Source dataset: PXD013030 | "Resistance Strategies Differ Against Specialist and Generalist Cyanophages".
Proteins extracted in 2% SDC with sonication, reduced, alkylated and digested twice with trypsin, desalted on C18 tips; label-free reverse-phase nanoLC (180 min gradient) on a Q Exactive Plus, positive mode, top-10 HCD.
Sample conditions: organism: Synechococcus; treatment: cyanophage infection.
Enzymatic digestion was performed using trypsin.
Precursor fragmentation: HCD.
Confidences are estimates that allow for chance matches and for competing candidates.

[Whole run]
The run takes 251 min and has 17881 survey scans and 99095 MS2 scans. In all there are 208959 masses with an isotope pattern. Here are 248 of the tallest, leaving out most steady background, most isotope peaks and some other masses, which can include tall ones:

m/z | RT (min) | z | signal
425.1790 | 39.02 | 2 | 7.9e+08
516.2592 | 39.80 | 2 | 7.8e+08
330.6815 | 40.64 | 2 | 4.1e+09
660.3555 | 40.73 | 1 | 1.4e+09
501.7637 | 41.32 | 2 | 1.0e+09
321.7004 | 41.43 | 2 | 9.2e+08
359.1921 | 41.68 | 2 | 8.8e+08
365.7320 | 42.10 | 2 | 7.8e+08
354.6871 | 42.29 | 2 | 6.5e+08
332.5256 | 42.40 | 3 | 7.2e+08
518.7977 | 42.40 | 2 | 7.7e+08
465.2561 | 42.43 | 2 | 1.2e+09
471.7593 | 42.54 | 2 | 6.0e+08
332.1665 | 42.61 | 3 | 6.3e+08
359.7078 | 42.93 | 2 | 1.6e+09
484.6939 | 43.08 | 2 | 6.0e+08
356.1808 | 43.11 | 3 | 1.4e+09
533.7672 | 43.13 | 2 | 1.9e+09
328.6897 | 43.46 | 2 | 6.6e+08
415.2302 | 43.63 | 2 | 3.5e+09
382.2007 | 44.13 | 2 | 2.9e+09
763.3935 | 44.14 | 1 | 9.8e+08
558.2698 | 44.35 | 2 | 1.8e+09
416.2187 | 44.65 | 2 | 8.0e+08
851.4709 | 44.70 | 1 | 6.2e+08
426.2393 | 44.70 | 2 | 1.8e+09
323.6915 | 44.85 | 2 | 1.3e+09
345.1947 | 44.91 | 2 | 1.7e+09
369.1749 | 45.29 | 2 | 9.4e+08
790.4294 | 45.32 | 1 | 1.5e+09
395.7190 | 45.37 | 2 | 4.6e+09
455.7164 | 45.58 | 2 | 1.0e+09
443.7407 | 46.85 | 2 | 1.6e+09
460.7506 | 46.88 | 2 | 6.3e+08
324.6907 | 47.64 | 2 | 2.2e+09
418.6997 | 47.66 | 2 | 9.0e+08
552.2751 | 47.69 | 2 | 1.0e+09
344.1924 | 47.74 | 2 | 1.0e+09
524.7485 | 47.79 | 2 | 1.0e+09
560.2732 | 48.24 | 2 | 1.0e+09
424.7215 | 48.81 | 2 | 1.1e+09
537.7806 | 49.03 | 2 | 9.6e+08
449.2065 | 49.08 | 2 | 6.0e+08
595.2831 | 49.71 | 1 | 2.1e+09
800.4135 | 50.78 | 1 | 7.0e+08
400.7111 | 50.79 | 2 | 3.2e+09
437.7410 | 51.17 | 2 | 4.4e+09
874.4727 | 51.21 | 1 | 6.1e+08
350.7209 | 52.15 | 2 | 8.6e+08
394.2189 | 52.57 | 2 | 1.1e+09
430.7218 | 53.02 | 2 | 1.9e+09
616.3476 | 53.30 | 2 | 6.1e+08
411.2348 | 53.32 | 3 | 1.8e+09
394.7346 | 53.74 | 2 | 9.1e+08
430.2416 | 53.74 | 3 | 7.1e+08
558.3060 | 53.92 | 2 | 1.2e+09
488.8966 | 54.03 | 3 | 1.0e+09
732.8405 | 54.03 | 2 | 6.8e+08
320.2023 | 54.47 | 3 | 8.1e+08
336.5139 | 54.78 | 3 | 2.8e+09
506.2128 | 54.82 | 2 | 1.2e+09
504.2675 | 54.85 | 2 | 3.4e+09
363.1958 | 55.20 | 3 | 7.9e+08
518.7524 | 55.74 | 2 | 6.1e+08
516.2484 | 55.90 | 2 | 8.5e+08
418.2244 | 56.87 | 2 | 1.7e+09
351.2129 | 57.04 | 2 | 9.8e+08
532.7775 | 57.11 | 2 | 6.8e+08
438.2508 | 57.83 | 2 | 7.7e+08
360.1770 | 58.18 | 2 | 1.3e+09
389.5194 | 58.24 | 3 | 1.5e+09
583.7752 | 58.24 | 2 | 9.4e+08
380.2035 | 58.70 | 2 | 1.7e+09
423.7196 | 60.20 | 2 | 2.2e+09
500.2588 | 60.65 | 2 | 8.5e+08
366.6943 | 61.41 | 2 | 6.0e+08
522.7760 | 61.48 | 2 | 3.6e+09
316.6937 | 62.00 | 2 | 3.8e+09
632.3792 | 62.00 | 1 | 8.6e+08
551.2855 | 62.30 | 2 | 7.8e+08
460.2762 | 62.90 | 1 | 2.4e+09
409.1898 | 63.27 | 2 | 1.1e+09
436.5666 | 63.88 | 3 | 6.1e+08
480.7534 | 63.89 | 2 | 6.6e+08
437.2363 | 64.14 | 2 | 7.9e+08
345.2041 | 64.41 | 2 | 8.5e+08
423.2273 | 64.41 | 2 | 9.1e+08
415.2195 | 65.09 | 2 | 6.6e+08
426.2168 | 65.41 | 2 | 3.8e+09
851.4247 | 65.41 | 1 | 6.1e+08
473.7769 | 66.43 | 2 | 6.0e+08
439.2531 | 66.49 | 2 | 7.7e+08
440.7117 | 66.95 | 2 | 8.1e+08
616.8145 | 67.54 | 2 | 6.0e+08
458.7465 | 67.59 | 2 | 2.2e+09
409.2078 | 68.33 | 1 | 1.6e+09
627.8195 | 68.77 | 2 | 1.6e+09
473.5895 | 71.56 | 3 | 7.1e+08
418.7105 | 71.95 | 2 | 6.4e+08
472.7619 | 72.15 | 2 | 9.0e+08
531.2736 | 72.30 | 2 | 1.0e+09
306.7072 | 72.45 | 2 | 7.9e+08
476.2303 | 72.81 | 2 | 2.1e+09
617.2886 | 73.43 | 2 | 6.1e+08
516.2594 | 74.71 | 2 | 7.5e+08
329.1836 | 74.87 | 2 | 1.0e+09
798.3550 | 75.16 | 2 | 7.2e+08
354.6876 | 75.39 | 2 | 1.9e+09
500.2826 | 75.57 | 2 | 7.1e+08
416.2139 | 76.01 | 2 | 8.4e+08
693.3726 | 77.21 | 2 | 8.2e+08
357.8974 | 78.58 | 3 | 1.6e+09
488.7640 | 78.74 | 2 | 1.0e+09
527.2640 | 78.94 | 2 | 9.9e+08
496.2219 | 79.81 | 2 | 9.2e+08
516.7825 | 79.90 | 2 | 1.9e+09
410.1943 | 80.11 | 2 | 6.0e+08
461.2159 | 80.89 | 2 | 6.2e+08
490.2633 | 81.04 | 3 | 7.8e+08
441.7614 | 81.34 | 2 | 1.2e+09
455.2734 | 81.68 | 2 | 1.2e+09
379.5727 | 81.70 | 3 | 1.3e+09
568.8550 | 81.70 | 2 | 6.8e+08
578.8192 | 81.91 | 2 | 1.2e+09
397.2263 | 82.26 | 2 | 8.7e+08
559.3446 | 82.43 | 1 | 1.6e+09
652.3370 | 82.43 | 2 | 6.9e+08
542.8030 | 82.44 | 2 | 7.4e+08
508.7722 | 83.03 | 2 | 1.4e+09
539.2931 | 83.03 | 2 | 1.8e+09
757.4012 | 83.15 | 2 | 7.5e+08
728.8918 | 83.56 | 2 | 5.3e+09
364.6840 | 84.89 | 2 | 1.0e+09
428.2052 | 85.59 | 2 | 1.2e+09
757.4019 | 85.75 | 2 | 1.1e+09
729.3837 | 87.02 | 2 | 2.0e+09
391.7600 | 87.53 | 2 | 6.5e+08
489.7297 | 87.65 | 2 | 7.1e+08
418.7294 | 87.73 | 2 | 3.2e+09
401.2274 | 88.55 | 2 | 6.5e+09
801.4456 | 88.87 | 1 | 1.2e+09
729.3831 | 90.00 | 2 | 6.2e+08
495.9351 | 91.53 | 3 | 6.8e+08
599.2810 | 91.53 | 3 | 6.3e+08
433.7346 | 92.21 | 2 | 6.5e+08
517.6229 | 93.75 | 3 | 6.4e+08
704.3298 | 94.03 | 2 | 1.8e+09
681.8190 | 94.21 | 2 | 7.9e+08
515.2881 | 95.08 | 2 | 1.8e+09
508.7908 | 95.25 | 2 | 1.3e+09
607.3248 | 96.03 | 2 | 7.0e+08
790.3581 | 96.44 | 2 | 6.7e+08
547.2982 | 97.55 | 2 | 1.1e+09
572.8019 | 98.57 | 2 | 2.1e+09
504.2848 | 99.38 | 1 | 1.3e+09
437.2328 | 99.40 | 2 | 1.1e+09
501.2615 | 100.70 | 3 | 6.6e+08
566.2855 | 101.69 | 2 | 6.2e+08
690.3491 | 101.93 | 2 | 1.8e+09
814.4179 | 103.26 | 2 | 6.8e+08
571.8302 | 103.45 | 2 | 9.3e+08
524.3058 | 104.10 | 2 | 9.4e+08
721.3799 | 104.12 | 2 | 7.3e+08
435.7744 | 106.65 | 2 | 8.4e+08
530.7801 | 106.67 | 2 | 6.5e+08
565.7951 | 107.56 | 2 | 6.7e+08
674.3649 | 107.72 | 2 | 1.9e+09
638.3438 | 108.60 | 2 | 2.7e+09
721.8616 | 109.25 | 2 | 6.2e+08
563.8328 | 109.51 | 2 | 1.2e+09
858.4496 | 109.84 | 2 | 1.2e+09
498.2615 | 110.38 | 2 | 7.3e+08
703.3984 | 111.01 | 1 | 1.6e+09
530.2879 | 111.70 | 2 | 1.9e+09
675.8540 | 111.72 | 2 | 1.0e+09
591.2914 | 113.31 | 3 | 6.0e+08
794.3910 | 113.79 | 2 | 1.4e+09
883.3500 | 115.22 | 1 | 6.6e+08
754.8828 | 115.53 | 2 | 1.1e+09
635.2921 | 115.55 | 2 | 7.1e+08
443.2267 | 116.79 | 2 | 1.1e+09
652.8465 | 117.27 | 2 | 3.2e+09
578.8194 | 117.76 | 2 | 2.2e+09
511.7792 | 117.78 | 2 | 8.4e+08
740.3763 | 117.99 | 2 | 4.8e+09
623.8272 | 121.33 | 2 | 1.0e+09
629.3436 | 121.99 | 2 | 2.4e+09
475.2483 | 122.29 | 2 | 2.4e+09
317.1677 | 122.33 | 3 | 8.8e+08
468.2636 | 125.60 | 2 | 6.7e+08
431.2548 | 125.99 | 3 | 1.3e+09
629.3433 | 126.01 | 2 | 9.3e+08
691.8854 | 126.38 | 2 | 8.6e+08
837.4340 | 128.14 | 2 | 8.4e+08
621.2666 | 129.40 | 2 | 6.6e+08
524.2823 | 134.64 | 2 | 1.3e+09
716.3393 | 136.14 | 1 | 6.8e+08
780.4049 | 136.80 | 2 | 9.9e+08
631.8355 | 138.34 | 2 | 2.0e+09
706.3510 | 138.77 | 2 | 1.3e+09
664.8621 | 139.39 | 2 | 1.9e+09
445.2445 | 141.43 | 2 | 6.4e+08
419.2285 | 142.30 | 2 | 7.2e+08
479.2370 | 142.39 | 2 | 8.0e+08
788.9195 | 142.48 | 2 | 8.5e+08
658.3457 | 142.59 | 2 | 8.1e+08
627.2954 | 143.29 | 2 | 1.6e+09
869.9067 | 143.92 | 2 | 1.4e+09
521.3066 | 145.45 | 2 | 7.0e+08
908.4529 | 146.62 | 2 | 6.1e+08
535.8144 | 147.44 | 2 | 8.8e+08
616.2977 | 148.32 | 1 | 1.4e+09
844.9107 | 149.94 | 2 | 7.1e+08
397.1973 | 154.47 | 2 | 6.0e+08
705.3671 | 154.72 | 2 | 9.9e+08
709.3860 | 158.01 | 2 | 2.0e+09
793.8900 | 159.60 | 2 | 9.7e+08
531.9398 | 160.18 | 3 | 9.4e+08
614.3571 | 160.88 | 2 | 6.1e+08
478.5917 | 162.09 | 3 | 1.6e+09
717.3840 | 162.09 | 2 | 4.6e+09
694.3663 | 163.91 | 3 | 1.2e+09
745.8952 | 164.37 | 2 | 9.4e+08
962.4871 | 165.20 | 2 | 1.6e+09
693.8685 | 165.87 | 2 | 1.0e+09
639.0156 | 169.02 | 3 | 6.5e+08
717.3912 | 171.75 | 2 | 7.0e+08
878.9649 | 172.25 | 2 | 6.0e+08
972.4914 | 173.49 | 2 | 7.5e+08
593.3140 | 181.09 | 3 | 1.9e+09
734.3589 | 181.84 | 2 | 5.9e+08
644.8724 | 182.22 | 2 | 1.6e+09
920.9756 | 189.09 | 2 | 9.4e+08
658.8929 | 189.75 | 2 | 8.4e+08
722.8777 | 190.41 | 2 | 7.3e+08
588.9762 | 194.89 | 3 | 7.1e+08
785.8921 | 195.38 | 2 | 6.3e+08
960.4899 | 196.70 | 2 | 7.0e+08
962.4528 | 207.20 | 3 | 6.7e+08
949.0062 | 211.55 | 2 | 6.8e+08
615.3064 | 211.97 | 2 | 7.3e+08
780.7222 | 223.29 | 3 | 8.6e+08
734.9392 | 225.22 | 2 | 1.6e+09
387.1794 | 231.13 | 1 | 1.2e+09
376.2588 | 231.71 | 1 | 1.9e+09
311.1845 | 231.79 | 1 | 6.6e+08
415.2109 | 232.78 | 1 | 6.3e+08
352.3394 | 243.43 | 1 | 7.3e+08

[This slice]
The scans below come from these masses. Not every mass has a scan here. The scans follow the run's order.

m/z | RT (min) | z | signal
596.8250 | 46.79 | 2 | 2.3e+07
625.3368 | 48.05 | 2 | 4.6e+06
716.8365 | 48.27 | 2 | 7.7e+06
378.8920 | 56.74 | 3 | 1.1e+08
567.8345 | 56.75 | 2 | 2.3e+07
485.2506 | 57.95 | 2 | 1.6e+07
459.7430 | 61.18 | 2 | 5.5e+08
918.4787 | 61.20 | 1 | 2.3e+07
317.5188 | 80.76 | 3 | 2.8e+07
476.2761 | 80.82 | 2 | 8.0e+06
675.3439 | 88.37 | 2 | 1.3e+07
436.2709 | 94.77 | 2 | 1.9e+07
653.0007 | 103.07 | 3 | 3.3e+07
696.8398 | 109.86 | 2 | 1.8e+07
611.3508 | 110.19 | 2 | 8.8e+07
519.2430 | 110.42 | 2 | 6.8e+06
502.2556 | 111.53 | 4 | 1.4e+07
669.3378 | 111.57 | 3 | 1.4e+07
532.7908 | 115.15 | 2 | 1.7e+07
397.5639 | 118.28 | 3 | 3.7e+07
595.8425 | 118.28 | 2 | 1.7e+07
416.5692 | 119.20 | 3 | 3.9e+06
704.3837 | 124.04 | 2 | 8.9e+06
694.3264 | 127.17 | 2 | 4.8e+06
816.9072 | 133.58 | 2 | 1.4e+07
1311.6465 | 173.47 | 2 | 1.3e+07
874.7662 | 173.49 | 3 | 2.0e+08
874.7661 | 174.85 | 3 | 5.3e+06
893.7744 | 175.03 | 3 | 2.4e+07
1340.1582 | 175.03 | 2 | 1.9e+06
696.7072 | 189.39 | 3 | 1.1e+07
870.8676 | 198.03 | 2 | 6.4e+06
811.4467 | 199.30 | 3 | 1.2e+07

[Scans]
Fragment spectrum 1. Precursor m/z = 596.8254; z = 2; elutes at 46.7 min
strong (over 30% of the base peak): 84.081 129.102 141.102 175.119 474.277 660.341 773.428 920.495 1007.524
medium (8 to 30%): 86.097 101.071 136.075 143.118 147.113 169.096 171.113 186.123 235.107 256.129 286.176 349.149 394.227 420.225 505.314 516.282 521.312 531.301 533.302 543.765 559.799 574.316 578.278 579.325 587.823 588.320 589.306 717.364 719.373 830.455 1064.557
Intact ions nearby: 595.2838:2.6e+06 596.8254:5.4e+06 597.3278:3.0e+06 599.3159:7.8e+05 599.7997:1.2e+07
Proposed sequence: IFRNEGISTR [very strong]
Fragment matches: 175.119 -> y1, 533.302 -> y5, 531.301 -> b4, 660.341 -> b5, 717.364 -> b6, 830.455 -> b7, 516.282 -> y5-NH3, 587.823 -> p-H2O++, 86.097 -> immonium L/I, 588.320 -> p-H2O++ M+1

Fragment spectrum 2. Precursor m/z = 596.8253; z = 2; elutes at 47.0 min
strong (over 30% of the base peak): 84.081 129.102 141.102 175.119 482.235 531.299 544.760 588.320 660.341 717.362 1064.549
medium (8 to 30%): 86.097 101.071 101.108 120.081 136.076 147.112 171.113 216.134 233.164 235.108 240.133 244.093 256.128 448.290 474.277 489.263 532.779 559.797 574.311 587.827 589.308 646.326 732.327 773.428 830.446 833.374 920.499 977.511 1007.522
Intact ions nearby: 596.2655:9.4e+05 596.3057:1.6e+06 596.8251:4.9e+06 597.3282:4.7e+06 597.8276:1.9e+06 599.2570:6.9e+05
Same precursor as scan 1 and at about the same time. The peaks in common include that scan's b4, b5, b6, b7 and y1.
Proposed sequence: IFRNEGISTR [very strong]
Fragment matches: 175.119 -> y1, 531.299 -> b4, 660.341 -> b5, 717.362 -> b6, 830.446 -> b7, 233.164 -> a2, 86.097 -> immonium L/I, 120.081 -> immonium F

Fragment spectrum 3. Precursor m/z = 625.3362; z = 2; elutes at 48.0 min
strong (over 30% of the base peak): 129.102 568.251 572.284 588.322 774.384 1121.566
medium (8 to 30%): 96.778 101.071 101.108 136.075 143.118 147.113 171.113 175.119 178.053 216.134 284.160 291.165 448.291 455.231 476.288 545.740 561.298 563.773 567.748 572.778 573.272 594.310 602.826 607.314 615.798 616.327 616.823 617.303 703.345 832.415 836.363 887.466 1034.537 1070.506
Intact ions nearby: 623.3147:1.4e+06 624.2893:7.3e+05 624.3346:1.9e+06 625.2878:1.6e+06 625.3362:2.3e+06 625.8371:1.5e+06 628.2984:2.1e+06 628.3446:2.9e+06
Against scan 1, the neutral mass is about 57.02 Da heavier. Shared peaks include that scan's y1. Shifted by that mass: scan 1's b4 to 588.322, b6 to 774.384, b7 to 887.466.
Proposed sequence: [+57.0215]-IFRNEGISTR [moderate]; IFRNE[+57.0215]GISTR [very weak]
The fragments leave the site open.
Fragment matches for the first candidate: 175.119 -> y1, 476.288 -> y4, 171.113 -> b1, 588.322 -> b4, 774.384 -> b6, 887.466 -> b7, 143.118 -> a1, 616.327 -> p-H2O++, 616.823 -> p-NH3++

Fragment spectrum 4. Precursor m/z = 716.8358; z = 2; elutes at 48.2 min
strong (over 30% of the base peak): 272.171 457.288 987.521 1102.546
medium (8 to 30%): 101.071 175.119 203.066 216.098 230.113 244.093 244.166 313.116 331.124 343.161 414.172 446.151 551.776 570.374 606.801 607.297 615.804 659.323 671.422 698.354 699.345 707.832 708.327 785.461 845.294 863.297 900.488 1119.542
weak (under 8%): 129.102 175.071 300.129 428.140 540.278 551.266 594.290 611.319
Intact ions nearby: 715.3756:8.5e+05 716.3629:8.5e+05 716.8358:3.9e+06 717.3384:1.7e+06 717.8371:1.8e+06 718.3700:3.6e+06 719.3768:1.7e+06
Proposed sequence: DSQDSDNTIK[+57.0215]PR [strong]
Fragment matches: 175.119 -> y1, 272.171 -> y2, 457.288 -> y3, 570.374 -> y4, 671.422 -> y5, 785.461 -> y6, 900.488 -> y7, 987.521 -> y8, 1102.546 -> y9, 551.776 -> y9++, 615.804 -> y10++, 659.323 -> y11++, 203.066 -> b2, 331.124 -> b3, 446.151 -> b4, 863.297 -> b8, 606.801 -> y10-H2O++, 607.297 -> y10-NH3++, 313.116 -> b3-H2O, 428.140 -> b4-H2O, 845.294 -> b8-H2O, 175.071 -> a2, 707.832 -> p-H2O++, 708.327 -> p-NH3++, 216.098 -> int SQ, 244.093 -> int QD, 101.071 -> immonium Q

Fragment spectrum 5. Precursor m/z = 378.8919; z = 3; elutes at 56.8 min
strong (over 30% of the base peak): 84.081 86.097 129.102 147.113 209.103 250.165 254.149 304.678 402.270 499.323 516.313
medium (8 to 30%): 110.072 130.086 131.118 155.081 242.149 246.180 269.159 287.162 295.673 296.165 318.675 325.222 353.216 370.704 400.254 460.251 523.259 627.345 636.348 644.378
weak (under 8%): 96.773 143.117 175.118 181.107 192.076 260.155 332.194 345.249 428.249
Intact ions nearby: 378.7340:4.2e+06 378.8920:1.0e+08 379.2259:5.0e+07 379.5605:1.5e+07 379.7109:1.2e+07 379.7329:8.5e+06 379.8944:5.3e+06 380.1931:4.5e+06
Proposed sequence: AHKGELPGVVK [very strong]
Fragment matches: 147.113 -> y1, 246.180 -> y2, 345.249 -> y3, 402.270 -> y4, 499.323 -> y5, 250.165 -> y5++, 209.103 -> b2, 523.259 -> b5, 636.348 -> b6, 318.675 -> b6++, 129.102 -> y1-H2O, 130.086 -> y1-NH3, 181.107 -> a2, 155.081 -> int PG, 254.149 -> int PGV, 353.216 -> int PGVV, 428.249 -> int KGEL, 84.081 -> immonium K-NH3, 86.097 -> immonium L/I, 110.072 -> immonium H

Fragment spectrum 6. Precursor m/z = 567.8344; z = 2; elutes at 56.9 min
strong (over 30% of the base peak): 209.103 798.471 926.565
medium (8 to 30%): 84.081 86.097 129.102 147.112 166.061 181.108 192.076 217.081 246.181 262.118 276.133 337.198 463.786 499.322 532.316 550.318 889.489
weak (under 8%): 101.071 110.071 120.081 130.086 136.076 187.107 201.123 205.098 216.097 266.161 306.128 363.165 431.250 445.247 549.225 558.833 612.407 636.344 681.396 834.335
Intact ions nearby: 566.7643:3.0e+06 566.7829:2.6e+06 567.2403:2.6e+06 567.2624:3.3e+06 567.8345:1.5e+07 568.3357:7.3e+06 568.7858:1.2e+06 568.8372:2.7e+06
The same neutral mass as scan 5, at another charge and at about the same time. Shared peaks include that scan's b2, b6, y1, y2 and y5.
Proposed sequence: AHKGELPGVVK [very strong]
Fragment matches: 147.112 -> y1, 246.181 -> y2, 499.322 -> y5, 612.407 -> y6, 798.471 -> y8, 926.565 -> y9, 463.786 -> y9++, 532.316 -> y10++, 209.103 -> b2, 337.198 -> b3, 636.344 -> b6, 889.489 -> b9, 445.247 -> b9++, 129.102 -> y1-H2O, 130.086 -> y1-NH3, 181.108 -> a2, 558.833 -> p-H2O++, 266.161 -> int HK, 84.081 -> immonium K-NH3, 86.097 -> immonium L/I, 110.071 -> immonium H

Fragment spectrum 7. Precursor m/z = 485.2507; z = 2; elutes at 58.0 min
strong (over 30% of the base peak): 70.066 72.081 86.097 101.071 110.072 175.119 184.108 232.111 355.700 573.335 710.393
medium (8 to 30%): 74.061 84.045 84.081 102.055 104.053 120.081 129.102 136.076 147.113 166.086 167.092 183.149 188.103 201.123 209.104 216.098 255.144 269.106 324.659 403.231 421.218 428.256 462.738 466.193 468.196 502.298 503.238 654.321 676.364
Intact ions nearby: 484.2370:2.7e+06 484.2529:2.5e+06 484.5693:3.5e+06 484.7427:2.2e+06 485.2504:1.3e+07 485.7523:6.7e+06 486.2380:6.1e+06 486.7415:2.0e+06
Proposed sequence: none found

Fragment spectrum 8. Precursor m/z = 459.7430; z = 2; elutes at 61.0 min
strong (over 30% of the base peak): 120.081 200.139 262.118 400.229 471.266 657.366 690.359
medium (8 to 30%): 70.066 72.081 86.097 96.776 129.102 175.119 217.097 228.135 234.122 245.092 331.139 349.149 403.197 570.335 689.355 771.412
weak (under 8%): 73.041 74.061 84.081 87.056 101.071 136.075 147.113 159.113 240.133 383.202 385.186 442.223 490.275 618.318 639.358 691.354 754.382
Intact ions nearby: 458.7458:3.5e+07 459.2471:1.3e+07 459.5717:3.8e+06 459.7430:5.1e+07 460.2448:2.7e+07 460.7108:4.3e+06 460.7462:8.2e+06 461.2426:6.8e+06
Proposed sequence: FNSVAPQR [very strong]
Fragment matches: 175.119 -> y1, 400.229 -> y3, 471.266 -> y4, 570.335 -> y5, 657.366 -> y6, 771.412 -> y7, 262.118 -> b2, 349.149 -> b3, 383.202 -> y3-NH3, 639.358 -> y6-H2O, 754.382 -> y7-NH3, 245.092 -> b2-NH3, 331.139 -> b3-H2O, 234.122 -> a2, 70.066 -> immonium P, 72.081 -> immonium V, 87.056 -> immonium N, 101.071 -> immonium Q, 120.081 -> immonium F

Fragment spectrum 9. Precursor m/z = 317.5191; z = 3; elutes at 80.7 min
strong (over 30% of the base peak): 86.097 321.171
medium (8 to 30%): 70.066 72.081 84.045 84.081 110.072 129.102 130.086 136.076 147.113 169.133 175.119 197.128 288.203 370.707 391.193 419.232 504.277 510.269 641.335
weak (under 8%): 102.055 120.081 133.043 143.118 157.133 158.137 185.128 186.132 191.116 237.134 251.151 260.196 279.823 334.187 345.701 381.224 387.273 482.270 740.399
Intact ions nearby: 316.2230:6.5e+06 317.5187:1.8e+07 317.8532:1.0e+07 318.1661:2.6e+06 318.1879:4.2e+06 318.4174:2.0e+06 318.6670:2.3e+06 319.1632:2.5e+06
Proposed sequence: LPVHLSER [very strong]
Fragment matches: 175.119 -> y1, 391.193 -> y3, 504.277 -> y4, 641.335 -> y5, 321.171 -> y5++, 740.399 -> y6, 370.707 -> y6++, 419.232 -> y7++, 279.823 -> y7+++, 169.133 -> int PV-CO, 197.128 -> int PV, 237.134 -> int VH, 251.151 -> int HL, 334.187 -> int PVH, 70.066 -> immonium P, 72.081 -> immonium V, 84.045 -> immonium E-H2O, 86.097 -> immonium L/I, 102.055 -> immonium E, 110.072 -> immonium H

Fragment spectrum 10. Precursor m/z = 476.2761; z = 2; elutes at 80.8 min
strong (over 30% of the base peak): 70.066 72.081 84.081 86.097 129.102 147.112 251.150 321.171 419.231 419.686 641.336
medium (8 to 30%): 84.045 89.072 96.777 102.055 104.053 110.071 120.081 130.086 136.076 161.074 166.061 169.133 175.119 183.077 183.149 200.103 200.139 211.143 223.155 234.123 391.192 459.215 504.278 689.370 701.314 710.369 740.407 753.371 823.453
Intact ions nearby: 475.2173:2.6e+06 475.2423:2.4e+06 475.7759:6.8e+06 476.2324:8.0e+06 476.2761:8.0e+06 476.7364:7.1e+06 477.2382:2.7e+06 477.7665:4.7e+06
Proposed sequence: LPVHLSER at M+1 [very strong]
Fragment matches: 175.119 -> y1, 391.192 -> y3, 504.278 -> y4, 641.336 -> y5, 321.171 -> y5++, 740.407 -> y6, 419.231 -> y7++, 211.143 -> b2, 183.149 -> a2, 223.155 -> int HL-CO, 251.150 -> int HL, 70.066 -> immonium P, 72.081 -> immonium V, 84.045 -> immonium E-H2O, 86.097 -> immonium L/I, 102.055 -> immonium E, 110.071 -> immonium H

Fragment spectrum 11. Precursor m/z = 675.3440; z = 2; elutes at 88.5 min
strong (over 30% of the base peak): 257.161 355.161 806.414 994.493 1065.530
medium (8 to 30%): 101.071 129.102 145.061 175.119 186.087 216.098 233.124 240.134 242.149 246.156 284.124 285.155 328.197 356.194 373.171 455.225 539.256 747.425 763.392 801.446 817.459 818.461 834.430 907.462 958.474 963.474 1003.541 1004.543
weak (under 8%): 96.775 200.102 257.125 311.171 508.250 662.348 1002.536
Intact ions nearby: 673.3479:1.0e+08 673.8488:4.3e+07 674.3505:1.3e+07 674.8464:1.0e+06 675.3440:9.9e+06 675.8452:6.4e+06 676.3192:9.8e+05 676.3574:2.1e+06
Proposed sequence: AGGVASTPAVGYGSR [very strong]
Fragment matches: 175.119 -> y1, 539.256 -> y5, 806.414 -> y8, 907.462 -> y9, 994.493 -> y10, 1065.530 -> y11, 186.087 -> b3, 285.155 -> b4, 356.194 -> b5, 101.071 -> a2, 257.161 -> a4, 328.197 -> a5, 145.061 -> int GS

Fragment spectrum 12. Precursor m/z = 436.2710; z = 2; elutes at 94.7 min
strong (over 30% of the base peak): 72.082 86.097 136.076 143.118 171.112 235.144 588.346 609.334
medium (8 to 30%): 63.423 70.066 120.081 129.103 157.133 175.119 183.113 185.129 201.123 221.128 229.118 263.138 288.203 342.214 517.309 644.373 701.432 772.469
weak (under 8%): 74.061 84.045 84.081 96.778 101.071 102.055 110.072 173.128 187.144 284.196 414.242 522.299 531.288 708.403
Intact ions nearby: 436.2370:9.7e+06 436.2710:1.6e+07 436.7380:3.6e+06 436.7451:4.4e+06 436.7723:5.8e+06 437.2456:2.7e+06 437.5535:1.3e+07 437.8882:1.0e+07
Proposed sequence: VALATQLR [very strong]
Fragment matches: 175.119 -> y1, 288.203 -> y2, 517.309 -> y4, 588.346 -> y5, 701.432 -> y6, 772.469 -> y7, 171.112 -> b2, 284.196 -> b3, 342.214 -> y6-H2O++, 143.118 -> a2, 157.133 -> int AL-CO, 185.129 -> int AL, 72.082 -> immonium V, 74.061 -> immonium T, 84.045 -> immonium Q-NH3, 86.097 -> immonium L/I, 101.071 -> immonium Q

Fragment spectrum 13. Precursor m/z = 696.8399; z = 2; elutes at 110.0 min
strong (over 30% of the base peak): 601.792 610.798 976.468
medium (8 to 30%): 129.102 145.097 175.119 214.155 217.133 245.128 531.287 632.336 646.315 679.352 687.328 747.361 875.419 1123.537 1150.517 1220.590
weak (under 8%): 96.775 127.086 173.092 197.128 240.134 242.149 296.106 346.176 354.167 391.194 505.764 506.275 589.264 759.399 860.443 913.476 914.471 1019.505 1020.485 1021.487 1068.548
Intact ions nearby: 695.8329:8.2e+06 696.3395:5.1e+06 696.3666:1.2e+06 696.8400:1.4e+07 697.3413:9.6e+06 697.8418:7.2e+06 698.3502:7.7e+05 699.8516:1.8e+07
Proposed sequence: ATPFTQDQLSER [very strong]
Fragment matches: 175.119 -> y1, 391.194 -> y3, 632.336 -> y5, 747.361 -> y6, 875.419 -> y7, 976.468 -> y8, 1123.537 -> y9, 1220.590 -> y10, 610.798 -> y10++, 173.092 -> b2, 646.315 -> b6, 601.792 -> y10-H2O++, 145.097 -> a2, 242.149 -> a3, 217.133 -> int PF-CO, 245.128 -> int PF, 346.176 -> int TPF, 589.264 -> int PFTQD

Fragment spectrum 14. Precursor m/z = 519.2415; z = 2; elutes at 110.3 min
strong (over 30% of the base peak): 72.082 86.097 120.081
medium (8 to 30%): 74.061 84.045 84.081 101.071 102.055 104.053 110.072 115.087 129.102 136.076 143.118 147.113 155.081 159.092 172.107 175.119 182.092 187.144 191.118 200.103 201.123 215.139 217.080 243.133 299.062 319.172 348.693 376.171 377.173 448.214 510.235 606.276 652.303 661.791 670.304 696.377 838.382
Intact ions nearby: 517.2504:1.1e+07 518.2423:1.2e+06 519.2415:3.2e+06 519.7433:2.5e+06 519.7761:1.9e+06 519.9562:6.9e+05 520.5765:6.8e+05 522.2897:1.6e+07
Proposed sequence: QAWGFEGSR [very strong]
Fragment matches: 175.119 -> y1, 319.172 -> y3, 448.214 -> y4, 652.303 -> y6, 838.382 -> y7, 200.103 -> b2, 182.092 -> b2-H2O, 101.071 -> a1, 172.107 -> a2, 510.235 -> p-H2O++, 84.045 -> immonium E-H2O, 102.055 -> immonium E, 120.081 -> immonium F, 159.092 -> immonium W

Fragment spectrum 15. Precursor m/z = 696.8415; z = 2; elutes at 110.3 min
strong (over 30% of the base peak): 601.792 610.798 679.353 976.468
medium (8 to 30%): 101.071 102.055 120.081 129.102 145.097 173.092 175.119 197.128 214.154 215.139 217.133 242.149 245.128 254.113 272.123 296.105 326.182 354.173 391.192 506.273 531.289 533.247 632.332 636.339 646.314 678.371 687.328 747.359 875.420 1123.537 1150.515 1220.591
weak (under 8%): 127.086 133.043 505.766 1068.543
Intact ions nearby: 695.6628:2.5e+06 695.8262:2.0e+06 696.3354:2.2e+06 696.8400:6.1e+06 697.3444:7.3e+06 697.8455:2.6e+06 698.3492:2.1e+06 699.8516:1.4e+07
Same precursor as scan 13 and at about the same time. Recurring here: scan 13's y3, y5, y6, y7, y8, y9, y10 and y10++.
Proposed sequence: ATPFTQDQLSER [very strong]
Fragment matches: 175.119 -> y1, 391.192 -> y3, 632.332 -> y5, 747.359 -> y6, 875.420 -> y7, 976.468 -> y8, 1123.537 -> y9, 1220.591 -> y10, 610.798 -> y10++, 173.092 -> b2, 646.314 -> b6, 601.792 -> y10-H2O++, 145.097 -> a2, 242.149 -> a3, 217.133 -> int PF-CO, 245.128 -> int PF, 101.071 -> immonium Q, 102.055 -> immonium E, 120.081 -> immonium F

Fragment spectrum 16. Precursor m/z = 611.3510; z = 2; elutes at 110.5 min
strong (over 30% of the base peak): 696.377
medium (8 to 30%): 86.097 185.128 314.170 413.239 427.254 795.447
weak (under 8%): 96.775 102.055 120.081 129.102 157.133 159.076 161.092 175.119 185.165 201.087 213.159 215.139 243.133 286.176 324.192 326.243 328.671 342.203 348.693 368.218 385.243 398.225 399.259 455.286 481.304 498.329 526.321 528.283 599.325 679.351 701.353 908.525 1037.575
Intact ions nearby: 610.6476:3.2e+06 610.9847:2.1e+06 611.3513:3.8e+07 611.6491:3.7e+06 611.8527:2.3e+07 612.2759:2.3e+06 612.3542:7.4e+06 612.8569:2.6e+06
Proposed sequence: LAELVPAGGAPAR [very strong]
Fragment matches: 175.119 -> y1, 528.283 -> y6, 599.325 -> y7, 696.377 -> y8, 348.693 -> y8++, 795.447 -> y9, 398.225 -> y9++, 908.525 -> y10, 1037.575 -> y11, 185.128 -> b2, 314.170 -> b3, 427.254 -> b4, 526.321 -> b5, 679.351 -> y8-NH3, 157.133 -> a2, 286.176 -> a3, 399.259 -> a4, 498.329 -> a5, 185.165 -> int LV-CO, 201.087 -> int AE, 213.159 -> int LV, 215.139 -> int EL-CO, 243.133 -> int EL, 324.192 -> int ELV-H2O, 342.203 -> int ELV, 413.239 -> int AELV, 86.097 -> immonium L/I, 102.055 -> immonium E

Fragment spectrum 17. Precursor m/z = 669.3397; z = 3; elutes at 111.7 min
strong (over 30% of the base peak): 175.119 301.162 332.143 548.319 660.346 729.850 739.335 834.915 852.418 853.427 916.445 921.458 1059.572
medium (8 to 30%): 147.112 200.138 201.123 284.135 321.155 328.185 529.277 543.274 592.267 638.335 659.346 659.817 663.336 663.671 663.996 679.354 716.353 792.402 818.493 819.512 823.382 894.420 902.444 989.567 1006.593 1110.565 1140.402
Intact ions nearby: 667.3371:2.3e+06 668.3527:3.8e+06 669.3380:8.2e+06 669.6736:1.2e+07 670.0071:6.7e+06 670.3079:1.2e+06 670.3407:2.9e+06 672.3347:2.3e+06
Proposed sequence: SGRPTRPGFEGGQMPLYR [strong]
Fragment matches: 175.119 -> y1, 548.319 -> y4, 679.354 -> y5, 921.458 -> y8, 853.427 -> y15++, 301.162 -> b3, 328.185 -> b6++, 543.274 -> b10++, 729.850 -> b14++, 834.915 -> b16++, 916.445 -> b17++, 321.155 -> y2-NH3, 284.135 -> b3-NH3, 638.335 -> b6-NH3, 792.402 -> b8-NH3, 663.336 -> p-H2O+++, 663.671 -> p-NH3+++

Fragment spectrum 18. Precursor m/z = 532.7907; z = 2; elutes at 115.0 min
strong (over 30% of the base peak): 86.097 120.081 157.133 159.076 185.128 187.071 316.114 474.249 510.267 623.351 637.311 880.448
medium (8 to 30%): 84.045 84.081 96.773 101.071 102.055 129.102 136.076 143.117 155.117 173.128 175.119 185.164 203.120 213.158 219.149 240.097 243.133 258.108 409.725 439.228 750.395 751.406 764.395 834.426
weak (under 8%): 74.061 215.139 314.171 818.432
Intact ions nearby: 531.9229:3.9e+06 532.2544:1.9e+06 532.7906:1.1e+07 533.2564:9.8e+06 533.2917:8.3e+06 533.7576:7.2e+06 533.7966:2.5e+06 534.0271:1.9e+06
Proposed sequence: ALEQLATYR [very strong]
Fragment matches: 175.119 -> y1, 439.228 -> y3, 510.267 -> y4, 623.351 -> y5, 751.406 -> y6, 880.448 -> y7, 185.128 -> b2, 314.171 -> b3, 157.133 -> a2, 215.139 -> int LE-CO, 240.097 -> int EQ-H2O, 243.133 -> int LE, 258.108 -> int EQ, 74.061 -> immonium T, 84.045 -> immonium E-H2O, 86.097 -> immonium L/I, 101.071 -> immonium Q, 102.055 -> immonium E, 136.076 -> immonium Y
Probable co-eluting peptide: DAELYPAMR, 2+, precursor 533.26. Ions: 187.071 -> b2, 316.114 -> b3, 474.249 -> y4, 637.311 -> y5, 750.395 -> y6

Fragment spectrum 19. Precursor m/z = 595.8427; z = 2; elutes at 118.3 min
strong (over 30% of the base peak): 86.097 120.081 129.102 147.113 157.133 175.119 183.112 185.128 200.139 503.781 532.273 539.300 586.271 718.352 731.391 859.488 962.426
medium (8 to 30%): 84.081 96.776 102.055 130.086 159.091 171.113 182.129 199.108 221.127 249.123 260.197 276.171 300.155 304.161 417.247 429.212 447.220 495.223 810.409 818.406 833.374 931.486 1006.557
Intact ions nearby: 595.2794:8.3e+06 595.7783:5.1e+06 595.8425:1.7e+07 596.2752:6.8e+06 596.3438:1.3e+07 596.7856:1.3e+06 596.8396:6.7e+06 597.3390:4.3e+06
Proposed sequence: LAFKDNELIK [very strong]
Fragment matches: 147.113 -> y1, 260.197 -> y2, 731.391 -> y6, 859.488 -> y7, 1006.557 -> y8, 503.781 -> y8++, 539.300 -> y9++, 185.128 -> b2, 818.406 -> b7, 931.486 -> b8, 129.102 -> y1-H2O, 130.086 -> y1-NH3, 157.133 -> a2, 276.171 -> int FK, 84.081 -> immonium K-NH3, 86.097 -> immonium L/I, 102.055 -> immonium E, 120.081 -> immonium F

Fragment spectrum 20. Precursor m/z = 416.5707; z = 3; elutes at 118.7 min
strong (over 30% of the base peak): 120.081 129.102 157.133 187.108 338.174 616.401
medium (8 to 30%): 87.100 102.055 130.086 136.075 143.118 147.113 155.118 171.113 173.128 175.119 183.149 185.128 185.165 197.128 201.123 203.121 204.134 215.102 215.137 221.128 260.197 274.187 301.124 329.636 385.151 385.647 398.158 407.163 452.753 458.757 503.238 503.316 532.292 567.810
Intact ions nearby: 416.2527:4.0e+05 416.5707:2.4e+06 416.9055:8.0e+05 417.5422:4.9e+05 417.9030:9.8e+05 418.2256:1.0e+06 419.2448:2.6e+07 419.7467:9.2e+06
Proposed sequence: LAFK[+57.0215]DNELIK [very weak]; LAFKDNE[+57.0215]LIK [very weak]; LAFKD[+57.0215]NELIK [very weak]
The fragments leave the site open.
Fragment matches for the first candidate: 147.113 -> y1, 260.197 -> y2, 458.757 -> y7++, 532.292 -> y8++, 567.810 -> y9++, 185.128 -> b2, 129.102 -> y1-H2O, 130.086 -> y1-NH3, 157.133 -> a2, 102.055 -> immonium E, 120.081 -> immonium F

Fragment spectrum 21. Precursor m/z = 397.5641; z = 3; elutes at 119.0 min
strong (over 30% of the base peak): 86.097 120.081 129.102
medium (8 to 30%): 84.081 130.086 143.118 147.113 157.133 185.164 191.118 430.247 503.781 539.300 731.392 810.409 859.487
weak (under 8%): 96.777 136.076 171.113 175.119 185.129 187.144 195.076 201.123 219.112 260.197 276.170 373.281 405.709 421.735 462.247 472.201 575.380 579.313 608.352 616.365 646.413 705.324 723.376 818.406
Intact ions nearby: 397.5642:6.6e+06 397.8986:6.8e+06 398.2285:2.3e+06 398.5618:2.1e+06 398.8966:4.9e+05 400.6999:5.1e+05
The same neutral mass as scan 19, at another charge. Shared peaks include scan 19's b2, b7, y1, y2, y6, y7, y8++ and y9++.
Proposed sequence: LAFKDNELIK [very strong]
Fragment matches: 147.113 -> y1, 260.197 -> y2, 373.281 -> y3, 187.144 -> y3++, 616.365 -> y5, 731.392 -> y6, 859.487 -> y7, 430.247 -> y7++, 503.781 -> y8++, 539.300 -> y9++, 185.129 -> b2, 818.406 -> b7, 129.102 -> y1-H2O, 130.086 -> y1-NH3, 421.735 -> y7-NH3++, 157.133 -> a2, 191.118 -> int AF-CO, 219.112 -> int AF, 276.170 -> int FK, 472.201 -> int DNEL, 84.081 -> immonium K-NH3, 86.097 -> immonium L/I, 120.081 -> immonium F

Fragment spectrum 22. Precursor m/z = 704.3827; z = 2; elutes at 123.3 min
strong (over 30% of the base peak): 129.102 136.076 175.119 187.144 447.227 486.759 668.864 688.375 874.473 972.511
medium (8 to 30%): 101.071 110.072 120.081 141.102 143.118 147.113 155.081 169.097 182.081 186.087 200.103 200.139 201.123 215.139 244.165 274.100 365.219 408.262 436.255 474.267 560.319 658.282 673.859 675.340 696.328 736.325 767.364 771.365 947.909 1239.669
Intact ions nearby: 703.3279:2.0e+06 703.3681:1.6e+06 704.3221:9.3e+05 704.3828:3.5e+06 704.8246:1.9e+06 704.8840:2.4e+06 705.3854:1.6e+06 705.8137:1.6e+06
Proposed sequence: APGPLPTVVEQSGR [strong]
Fragment matches: 175.119 -> y1, 447.227 -> y4, 675.340 -> y6, 972.511 -> y9, 486.759 -> y9++, 1239.669 -> y12, 668.864 -> y13++, 169.097 -> b2, 436.255 -> b5, 141.102 -> a2, 408.262 -> a5, 365.219 -> int PGPL, 101.071 -> immonium Q

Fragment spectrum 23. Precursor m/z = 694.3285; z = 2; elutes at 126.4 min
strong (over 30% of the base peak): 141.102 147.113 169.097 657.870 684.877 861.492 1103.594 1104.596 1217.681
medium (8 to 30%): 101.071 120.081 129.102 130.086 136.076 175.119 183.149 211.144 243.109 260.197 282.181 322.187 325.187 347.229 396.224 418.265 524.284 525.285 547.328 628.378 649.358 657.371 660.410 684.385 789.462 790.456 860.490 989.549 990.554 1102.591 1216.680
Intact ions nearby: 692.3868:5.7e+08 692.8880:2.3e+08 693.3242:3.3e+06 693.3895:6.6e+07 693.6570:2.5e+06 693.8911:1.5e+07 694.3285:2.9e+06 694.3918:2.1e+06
Proposed sequence: no confident match

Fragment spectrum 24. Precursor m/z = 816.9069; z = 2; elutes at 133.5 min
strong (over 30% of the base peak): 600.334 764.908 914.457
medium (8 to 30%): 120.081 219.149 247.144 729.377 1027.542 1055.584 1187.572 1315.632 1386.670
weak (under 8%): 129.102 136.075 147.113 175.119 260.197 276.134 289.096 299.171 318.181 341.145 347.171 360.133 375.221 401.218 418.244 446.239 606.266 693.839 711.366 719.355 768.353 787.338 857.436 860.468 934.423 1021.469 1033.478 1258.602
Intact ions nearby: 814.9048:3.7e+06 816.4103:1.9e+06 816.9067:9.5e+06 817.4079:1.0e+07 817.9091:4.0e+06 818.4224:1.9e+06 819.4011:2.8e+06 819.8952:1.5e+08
Proposed sequence: VFAGAC[+57.0215]LGQEPQDLK [very strong]
Fragment matches: 147.113 -> y1, 260.197 -> y2, 375.221 -> y3, 600.334 -> y5, 729.377 -> y6, 857.436 -> y7, 914.457 -> y8, 1027.542 -> y9, 1187.572 -> y10, 1315.632 -> y12, 1386.670 -> y13, 693.839 -> y13++, 247.144 -> b2, 318.181 -> b3, 446.239 -> b5, 606.266 -> b6, 719.355 -> b7, 1033.478 -> b10, 129.102 -> y1-H2O, 711.366 -> y6-H2O, 219.149 -> a2, 418.244 -> a5, 276.134 -> int FAG, 289.096 -> int GAC[+57.0215], 299.171 -> int LGQ, 341.145 -> int PQD, 347.171 -> int FAGA, 360.133 -> int AGAC[+57.0215], 120.081 -> immonium F

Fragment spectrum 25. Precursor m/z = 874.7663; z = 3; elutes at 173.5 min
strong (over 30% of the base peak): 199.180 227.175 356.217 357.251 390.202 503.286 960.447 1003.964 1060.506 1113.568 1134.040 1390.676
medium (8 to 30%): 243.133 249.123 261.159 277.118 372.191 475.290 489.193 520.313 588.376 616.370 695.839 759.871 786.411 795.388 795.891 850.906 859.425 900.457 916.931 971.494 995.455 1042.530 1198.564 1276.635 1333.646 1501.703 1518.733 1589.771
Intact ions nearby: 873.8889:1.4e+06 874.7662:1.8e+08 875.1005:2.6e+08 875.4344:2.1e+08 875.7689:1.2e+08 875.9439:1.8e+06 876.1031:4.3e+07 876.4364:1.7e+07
Proposed sequence: LLEFLSSDQAQGGYAAANHEYPLK [very strong]
Fragment matches: 357.251 -> y3, 520.313 -> y4, 786.411 -> y6, 900.457 -> y7, 971.494 -> y8, 1042.530 -> y9, 1113.568 -> y10, 1276.635 -> y11, 1333.646 -> y12, 1390.676 -> y13, 695.839 -> y13++, 1518.733 -> y14, 759.871 -> y14++, 1589.771 -> y15, 795.388 -> y15++, 859.425 -> y16++, 916.931 -> y17++, 960.447 -> y18++, 1003.964 -> y19++, 1060.506 -> y20++, 1134.040 -> y21++, 1198.564 -> y22++, 227.175 -> b2, 356.217 -> b3, 503.286 -> b4, 616.370 -> b5, 1501.703 -> y14-NH3, 850.906 -> y16-NH3++, 995.455 -> y19-NH3++, 199.180 -> a2, 475.290 -> a4, 588.376 -> a5, 243.133 -> int LE, 249.123 -> int EF-CO, 261.159 -> int FL, 277.118 -> int EF, 372.191 -> int LEF-H2O, 390.202 -> int LEF, 795.891 -> y15++ M+1

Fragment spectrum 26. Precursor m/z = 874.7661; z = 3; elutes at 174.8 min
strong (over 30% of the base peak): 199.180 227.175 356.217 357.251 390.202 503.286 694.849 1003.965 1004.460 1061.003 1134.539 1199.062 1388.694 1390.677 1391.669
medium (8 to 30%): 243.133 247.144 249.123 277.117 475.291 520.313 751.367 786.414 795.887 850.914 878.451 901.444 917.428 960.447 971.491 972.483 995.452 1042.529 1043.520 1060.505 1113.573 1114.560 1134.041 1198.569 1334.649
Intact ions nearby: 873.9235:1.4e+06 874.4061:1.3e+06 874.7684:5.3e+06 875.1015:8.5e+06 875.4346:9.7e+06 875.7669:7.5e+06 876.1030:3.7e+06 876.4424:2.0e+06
Same precursor as scan 25. Shared peaks include scan 25's y9, y10, y13, y18++, y19++, y20++, y21++ and y22++.
Proposed sequence: LLEFLSSDQAQGGYAAANHEYPLK [very strong]
Fragment matches: 357.251 -> y3, 520.313 -> y4, 786.414 -> y6, 971.491 -> y8, 1042.529 -> y9, 1113.573 -> y10, 1390.677 -> y13, 960.447 -> y18++, 1003.965 -> y19++, 1060.505 -> y20++, 1134.041 -> y21++, 1198.569 -> y22++, 227.175 -> b2, 356.217 -> b3, 503.286 -> b4, 995.452 -> y19-NH3++, 199.180 -> a2, 475.291 -> a4, 243.133 -> int LE, 249.123 -> int EF-CO, 277.117 -> int EF, 390.202 -> int LEF, 1004.460 -> y19++ M+1, 1061.003 -> y20++ M+1, 1134.539 -> y21++ M+1, 1199.062 -> y22++ M+1

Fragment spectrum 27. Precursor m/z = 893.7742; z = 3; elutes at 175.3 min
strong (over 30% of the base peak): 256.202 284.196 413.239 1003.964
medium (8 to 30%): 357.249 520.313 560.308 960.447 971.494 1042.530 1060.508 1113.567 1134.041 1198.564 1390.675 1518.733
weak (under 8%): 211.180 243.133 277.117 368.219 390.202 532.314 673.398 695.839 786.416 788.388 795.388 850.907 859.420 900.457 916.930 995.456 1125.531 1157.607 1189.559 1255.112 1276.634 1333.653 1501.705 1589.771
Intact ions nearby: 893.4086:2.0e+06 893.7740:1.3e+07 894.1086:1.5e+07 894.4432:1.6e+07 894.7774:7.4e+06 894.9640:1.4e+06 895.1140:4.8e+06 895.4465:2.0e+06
Compared with scan 25, the neutral mass is about 57.02 Da heavier. Shared peaks include that scan's y15++, y16++, y17++, y18++, y19++, y20++, y21++ and y22++. Moved by the same mass: scan 25's b2 to 284.196, b3 to 413.239, b4 to 560.308, b5 to 673.398.
Proposed sequence: [+57.0215]-LLEFLSSDQAQGGYAAANHEYPLK [strong]
Fragment matches: 357.249 -> y3, 520.313 -> y4, 786.416 -> y6, 900.457 -> y7, 971.494 -> y8, 1042.530 -> y9, 1113.567 -> y10, 1276.634 -> y11, 1333.653 -> y12, 1390.675 -> y13, 695.839 -> y13++, 1518.733 -> y14, 1589.771 -> y15, 795.388 -> y15++, 859.420 -> y16++, 916.930 -> y17++, 960.447 -> y18++, 1003.964 -> y19++, 1060.508 -> y20++, 1134.041 -> y21++, 1198.564 -> y22++, 1255.112 -> y23++, 284.196 -> b2, 413.239 -> b3, 560.308 -> b4, 673.398 -> b5, 1501.705 -> y14-NH3, 850.907 -> y16-NH3++, 995.456 -> y19-NH3++, 1125.531 -> y21-NH3++, 1189.559 -> y22-H2O++, 256.202 -> a2, 532.314 -> a4, 243.133 -> int LE, 277.117 -> int EF, 390.202 -> int LEF

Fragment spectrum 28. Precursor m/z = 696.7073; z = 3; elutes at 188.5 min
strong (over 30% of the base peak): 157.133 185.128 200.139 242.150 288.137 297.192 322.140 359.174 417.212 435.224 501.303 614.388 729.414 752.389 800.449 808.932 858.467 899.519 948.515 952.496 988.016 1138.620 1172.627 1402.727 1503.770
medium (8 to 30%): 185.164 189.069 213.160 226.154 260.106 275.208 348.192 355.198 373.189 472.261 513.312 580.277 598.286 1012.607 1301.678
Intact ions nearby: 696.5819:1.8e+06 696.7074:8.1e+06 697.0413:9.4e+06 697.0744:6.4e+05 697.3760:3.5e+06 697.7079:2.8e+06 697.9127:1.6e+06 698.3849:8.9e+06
Proposed sequence: IAGMVLTTEC[+57.0215]IVADLPEKK [very strong]
Fragment matches: 275.208 -> y2, 501.303 -> y4, 614.388 -> y5, 729.414 -> y6, 800.449 -> y7, 899.519 -> y8, 1012.607 -> y9, 1172.627 -> y10, 1301.678 -> y11, 1402.727 -> y12, 1503.770 -> y13, 752.389 -> y13++, 808.932 -> y14++, 858.467 -> y15++, 952.496 -> y17++, 988.016 -> y18++, 185.128 -> b2, 242.150 -> b3, 373.189 -> b4, 472.261 -> b5, 157.133 -> a2, 185.164 -> int VL-CO, 189.069 -> int GM, 213.160 -> int VL, 260.106 -> int AGM, 288.137 -> int GMV, 355.198 -> int PEK, 359.174 -> int AGMV

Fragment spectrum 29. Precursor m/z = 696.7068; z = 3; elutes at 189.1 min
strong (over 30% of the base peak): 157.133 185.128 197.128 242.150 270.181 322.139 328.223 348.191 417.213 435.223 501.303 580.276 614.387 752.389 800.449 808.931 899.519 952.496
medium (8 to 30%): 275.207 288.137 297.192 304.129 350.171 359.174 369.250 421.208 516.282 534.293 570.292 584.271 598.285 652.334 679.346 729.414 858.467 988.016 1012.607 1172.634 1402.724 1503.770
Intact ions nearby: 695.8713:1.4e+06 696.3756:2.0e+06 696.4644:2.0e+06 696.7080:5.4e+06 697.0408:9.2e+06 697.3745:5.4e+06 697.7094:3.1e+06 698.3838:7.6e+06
Same precursor as scan 28. Recurring here: scan 28's y10, y12, y13, y13++, y14++, y15++, y17++ and y18++.
Proposed sequence: IAGMVLTTEC[+57.0215]IVADLPEKK [very strong]
Fragment matches: 275.207 -> y2, 501.303 -> y4, 614.387 -> y5, 729.414 -> y6, 800.449 -> y7, 899.519 -> y8, 1012.607 -> y9, 1172.634 -> y10, 1402.724 -> y12, 1503.770 -> y13, 752.389 -> y13++, 808.931 -> y14++, 858.467 -> y15++, 952.496 -> y17++, 988.016 -> y18++, 185.128 -> b2, 242.150 -> b3, 157.133 -> a2, 288.137 -> int GMV, 359.174 -> int AGMV

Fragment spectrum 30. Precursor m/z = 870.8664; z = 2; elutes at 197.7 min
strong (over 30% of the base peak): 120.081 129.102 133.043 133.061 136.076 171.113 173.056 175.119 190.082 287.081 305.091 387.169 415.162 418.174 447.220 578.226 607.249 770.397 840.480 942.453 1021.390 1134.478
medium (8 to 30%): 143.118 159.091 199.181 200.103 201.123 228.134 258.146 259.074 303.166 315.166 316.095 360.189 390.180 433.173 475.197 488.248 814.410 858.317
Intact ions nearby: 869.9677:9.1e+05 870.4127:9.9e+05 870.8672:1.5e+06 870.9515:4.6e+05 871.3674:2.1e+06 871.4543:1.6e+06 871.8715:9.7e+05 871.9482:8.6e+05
Proposed sequence: EM[+15.9949]GVYFDYIC[+57.0215]SGLGN [very strong]
Fragment matches: 133.061 -> y1, 190.082 -> y2, 303.166 -> y3, 360.189 -> y4, 447.220 -> y5, 607.249 -> y6, 433.173 -> b4, 1021.390 -> b8, 1134.478 -> b9, 173.056 -> y2-NH3, 259.074 -> b2-H2O, 316.095 -> b3-H2O, 415.162 -> b4-H2O, 578.226 -> b5-H2O, 143.118 -> int GL-CO, 171.113 -> int GL, 228.134 -> int GLG, 258.146 -> int SGL, 287.081 -> int C[+57.0215]SG-H2O, 305.091 -> int C[+57.0215]SG, 315.166 -> int SGLG, 418.174 -> int IC[+57.0215]SG, 120.081 -> immonium F, 133.043 -> immonium C(cam), 136.076 -> immonium Y

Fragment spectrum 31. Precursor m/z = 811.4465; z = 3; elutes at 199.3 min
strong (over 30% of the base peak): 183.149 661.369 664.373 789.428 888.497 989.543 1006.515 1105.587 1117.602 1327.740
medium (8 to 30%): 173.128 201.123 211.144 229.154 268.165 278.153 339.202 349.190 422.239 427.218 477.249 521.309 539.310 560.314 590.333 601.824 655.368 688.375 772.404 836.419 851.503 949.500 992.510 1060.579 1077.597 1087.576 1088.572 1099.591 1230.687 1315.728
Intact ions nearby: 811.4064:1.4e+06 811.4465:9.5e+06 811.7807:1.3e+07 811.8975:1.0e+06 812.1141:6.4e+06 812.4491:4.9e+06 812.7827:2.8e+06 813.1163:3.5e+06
Proposed sequence: LKETYNSLGVPIGATVQAIQAMK [very strong]
Fragment matches: 278.153 -> y2, 349.190 -> y3, 477.249 -> y4, 590.333 -> y5, 661.369 -> y6, 789.428 -> y7, 888.497 -> y8, 989.543 -> y9, 1060.579 -> y10, 1117.602 -> y11, 1230.687 -> y12, 1327.740 -> y13, 664.373 -> y13++, 836.419 -> b7, 949.500 -> b8, 1006.515 -> b9, 1105.587 -> b10, 601.824 -> b11++, 1315.728 -> b12, 772.404 -> y7-NH3, 1099.591 -> y11-H2O, 655.368 -> y13-H2O++, 1087.576 -> b10-H2O, 1077.597 -> a10, 173.128 -> int SL-CO, 183.149 -> int PI-CO, 201.123 -> int SL, 211.144 -> int PI, 268.165 -> int PIG, 339.202 -> int PIGA, 1088.572 -> b10-H2O M+1

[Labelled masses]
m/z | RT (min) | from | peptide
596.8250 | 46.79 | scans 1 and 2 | IFRNEGISTR
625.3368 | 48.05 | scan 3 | [+57.0215]-IFRNEGISTR (uncertain)
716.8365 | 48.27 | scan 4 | DSQDSDNTIK[+57.0215]PR
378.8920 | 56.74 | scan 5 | AHKGELPGVVK
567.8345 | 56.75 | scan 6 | AHKGELPGVVK
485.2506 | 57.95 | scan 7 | unlabelled
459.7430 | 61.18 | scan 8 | FNSVAPQR
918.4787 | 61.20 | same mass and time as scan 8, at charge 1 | FNSVAPQR
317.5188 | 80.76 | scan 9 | LPVHLSER
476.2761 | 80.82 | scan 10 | LPVHLSER at M+1
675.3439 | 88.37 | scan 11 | AGGVASTPAVGYGSR
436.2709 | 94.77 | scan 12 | VALATQLR
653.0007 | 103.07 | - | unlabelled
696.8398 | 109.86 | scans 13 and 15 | ATPFTQDQLSER
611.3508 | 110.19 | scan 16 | LAELVPAGGAPAR
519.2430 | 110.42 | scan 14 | QAWGFEGSR
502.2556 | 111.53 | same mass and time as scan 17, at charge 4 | SGRPTRPGFEGGQMPLYR
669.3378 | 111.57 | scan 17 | SGRPTRPGFEGGQMPLYR
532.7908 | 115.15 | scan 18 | ALEQLATYR
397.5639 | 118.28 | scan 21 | LAFKDNELIK
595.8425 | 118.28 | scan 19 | LAFKDNELIK
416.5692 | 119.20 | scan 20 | LAFK[+57.0215]DNELIK (only a guess)
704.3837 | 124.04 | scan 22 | APGPLPTVVEQSGR
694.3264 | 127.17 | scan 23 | unlabelled
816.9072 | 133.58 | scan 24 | VFAGAC[+57.0215]LGQEPQDLK
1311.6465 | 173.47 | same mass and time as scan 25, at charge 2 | LLEFLSSDQAQGGYAAANHEYPLK
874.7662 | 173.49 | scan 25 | LLEFLSSDQAQGGYAAANHEYPLK
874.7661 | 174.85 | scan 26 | LLEFLSSDQAQGGYAAANHEYPLK
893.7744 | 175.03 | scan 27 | [+57.0215]-LLEFLSSDQAQGGYAAANHEYPLK
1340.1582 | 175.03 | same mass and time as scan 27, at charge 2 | [+57.0215]-LLEFLSSDQAQGGYAAANHEYPLK
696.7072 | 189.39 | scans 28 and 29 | IAGMVLTTEC[+57.0215]IVADLPEKK
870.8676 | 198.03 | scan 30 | EM[+15.9949]GVYFDYIC[+57.0215]SGLGN
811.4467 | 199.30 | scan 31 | LKETYNSLGVPIGATVQAIQAMK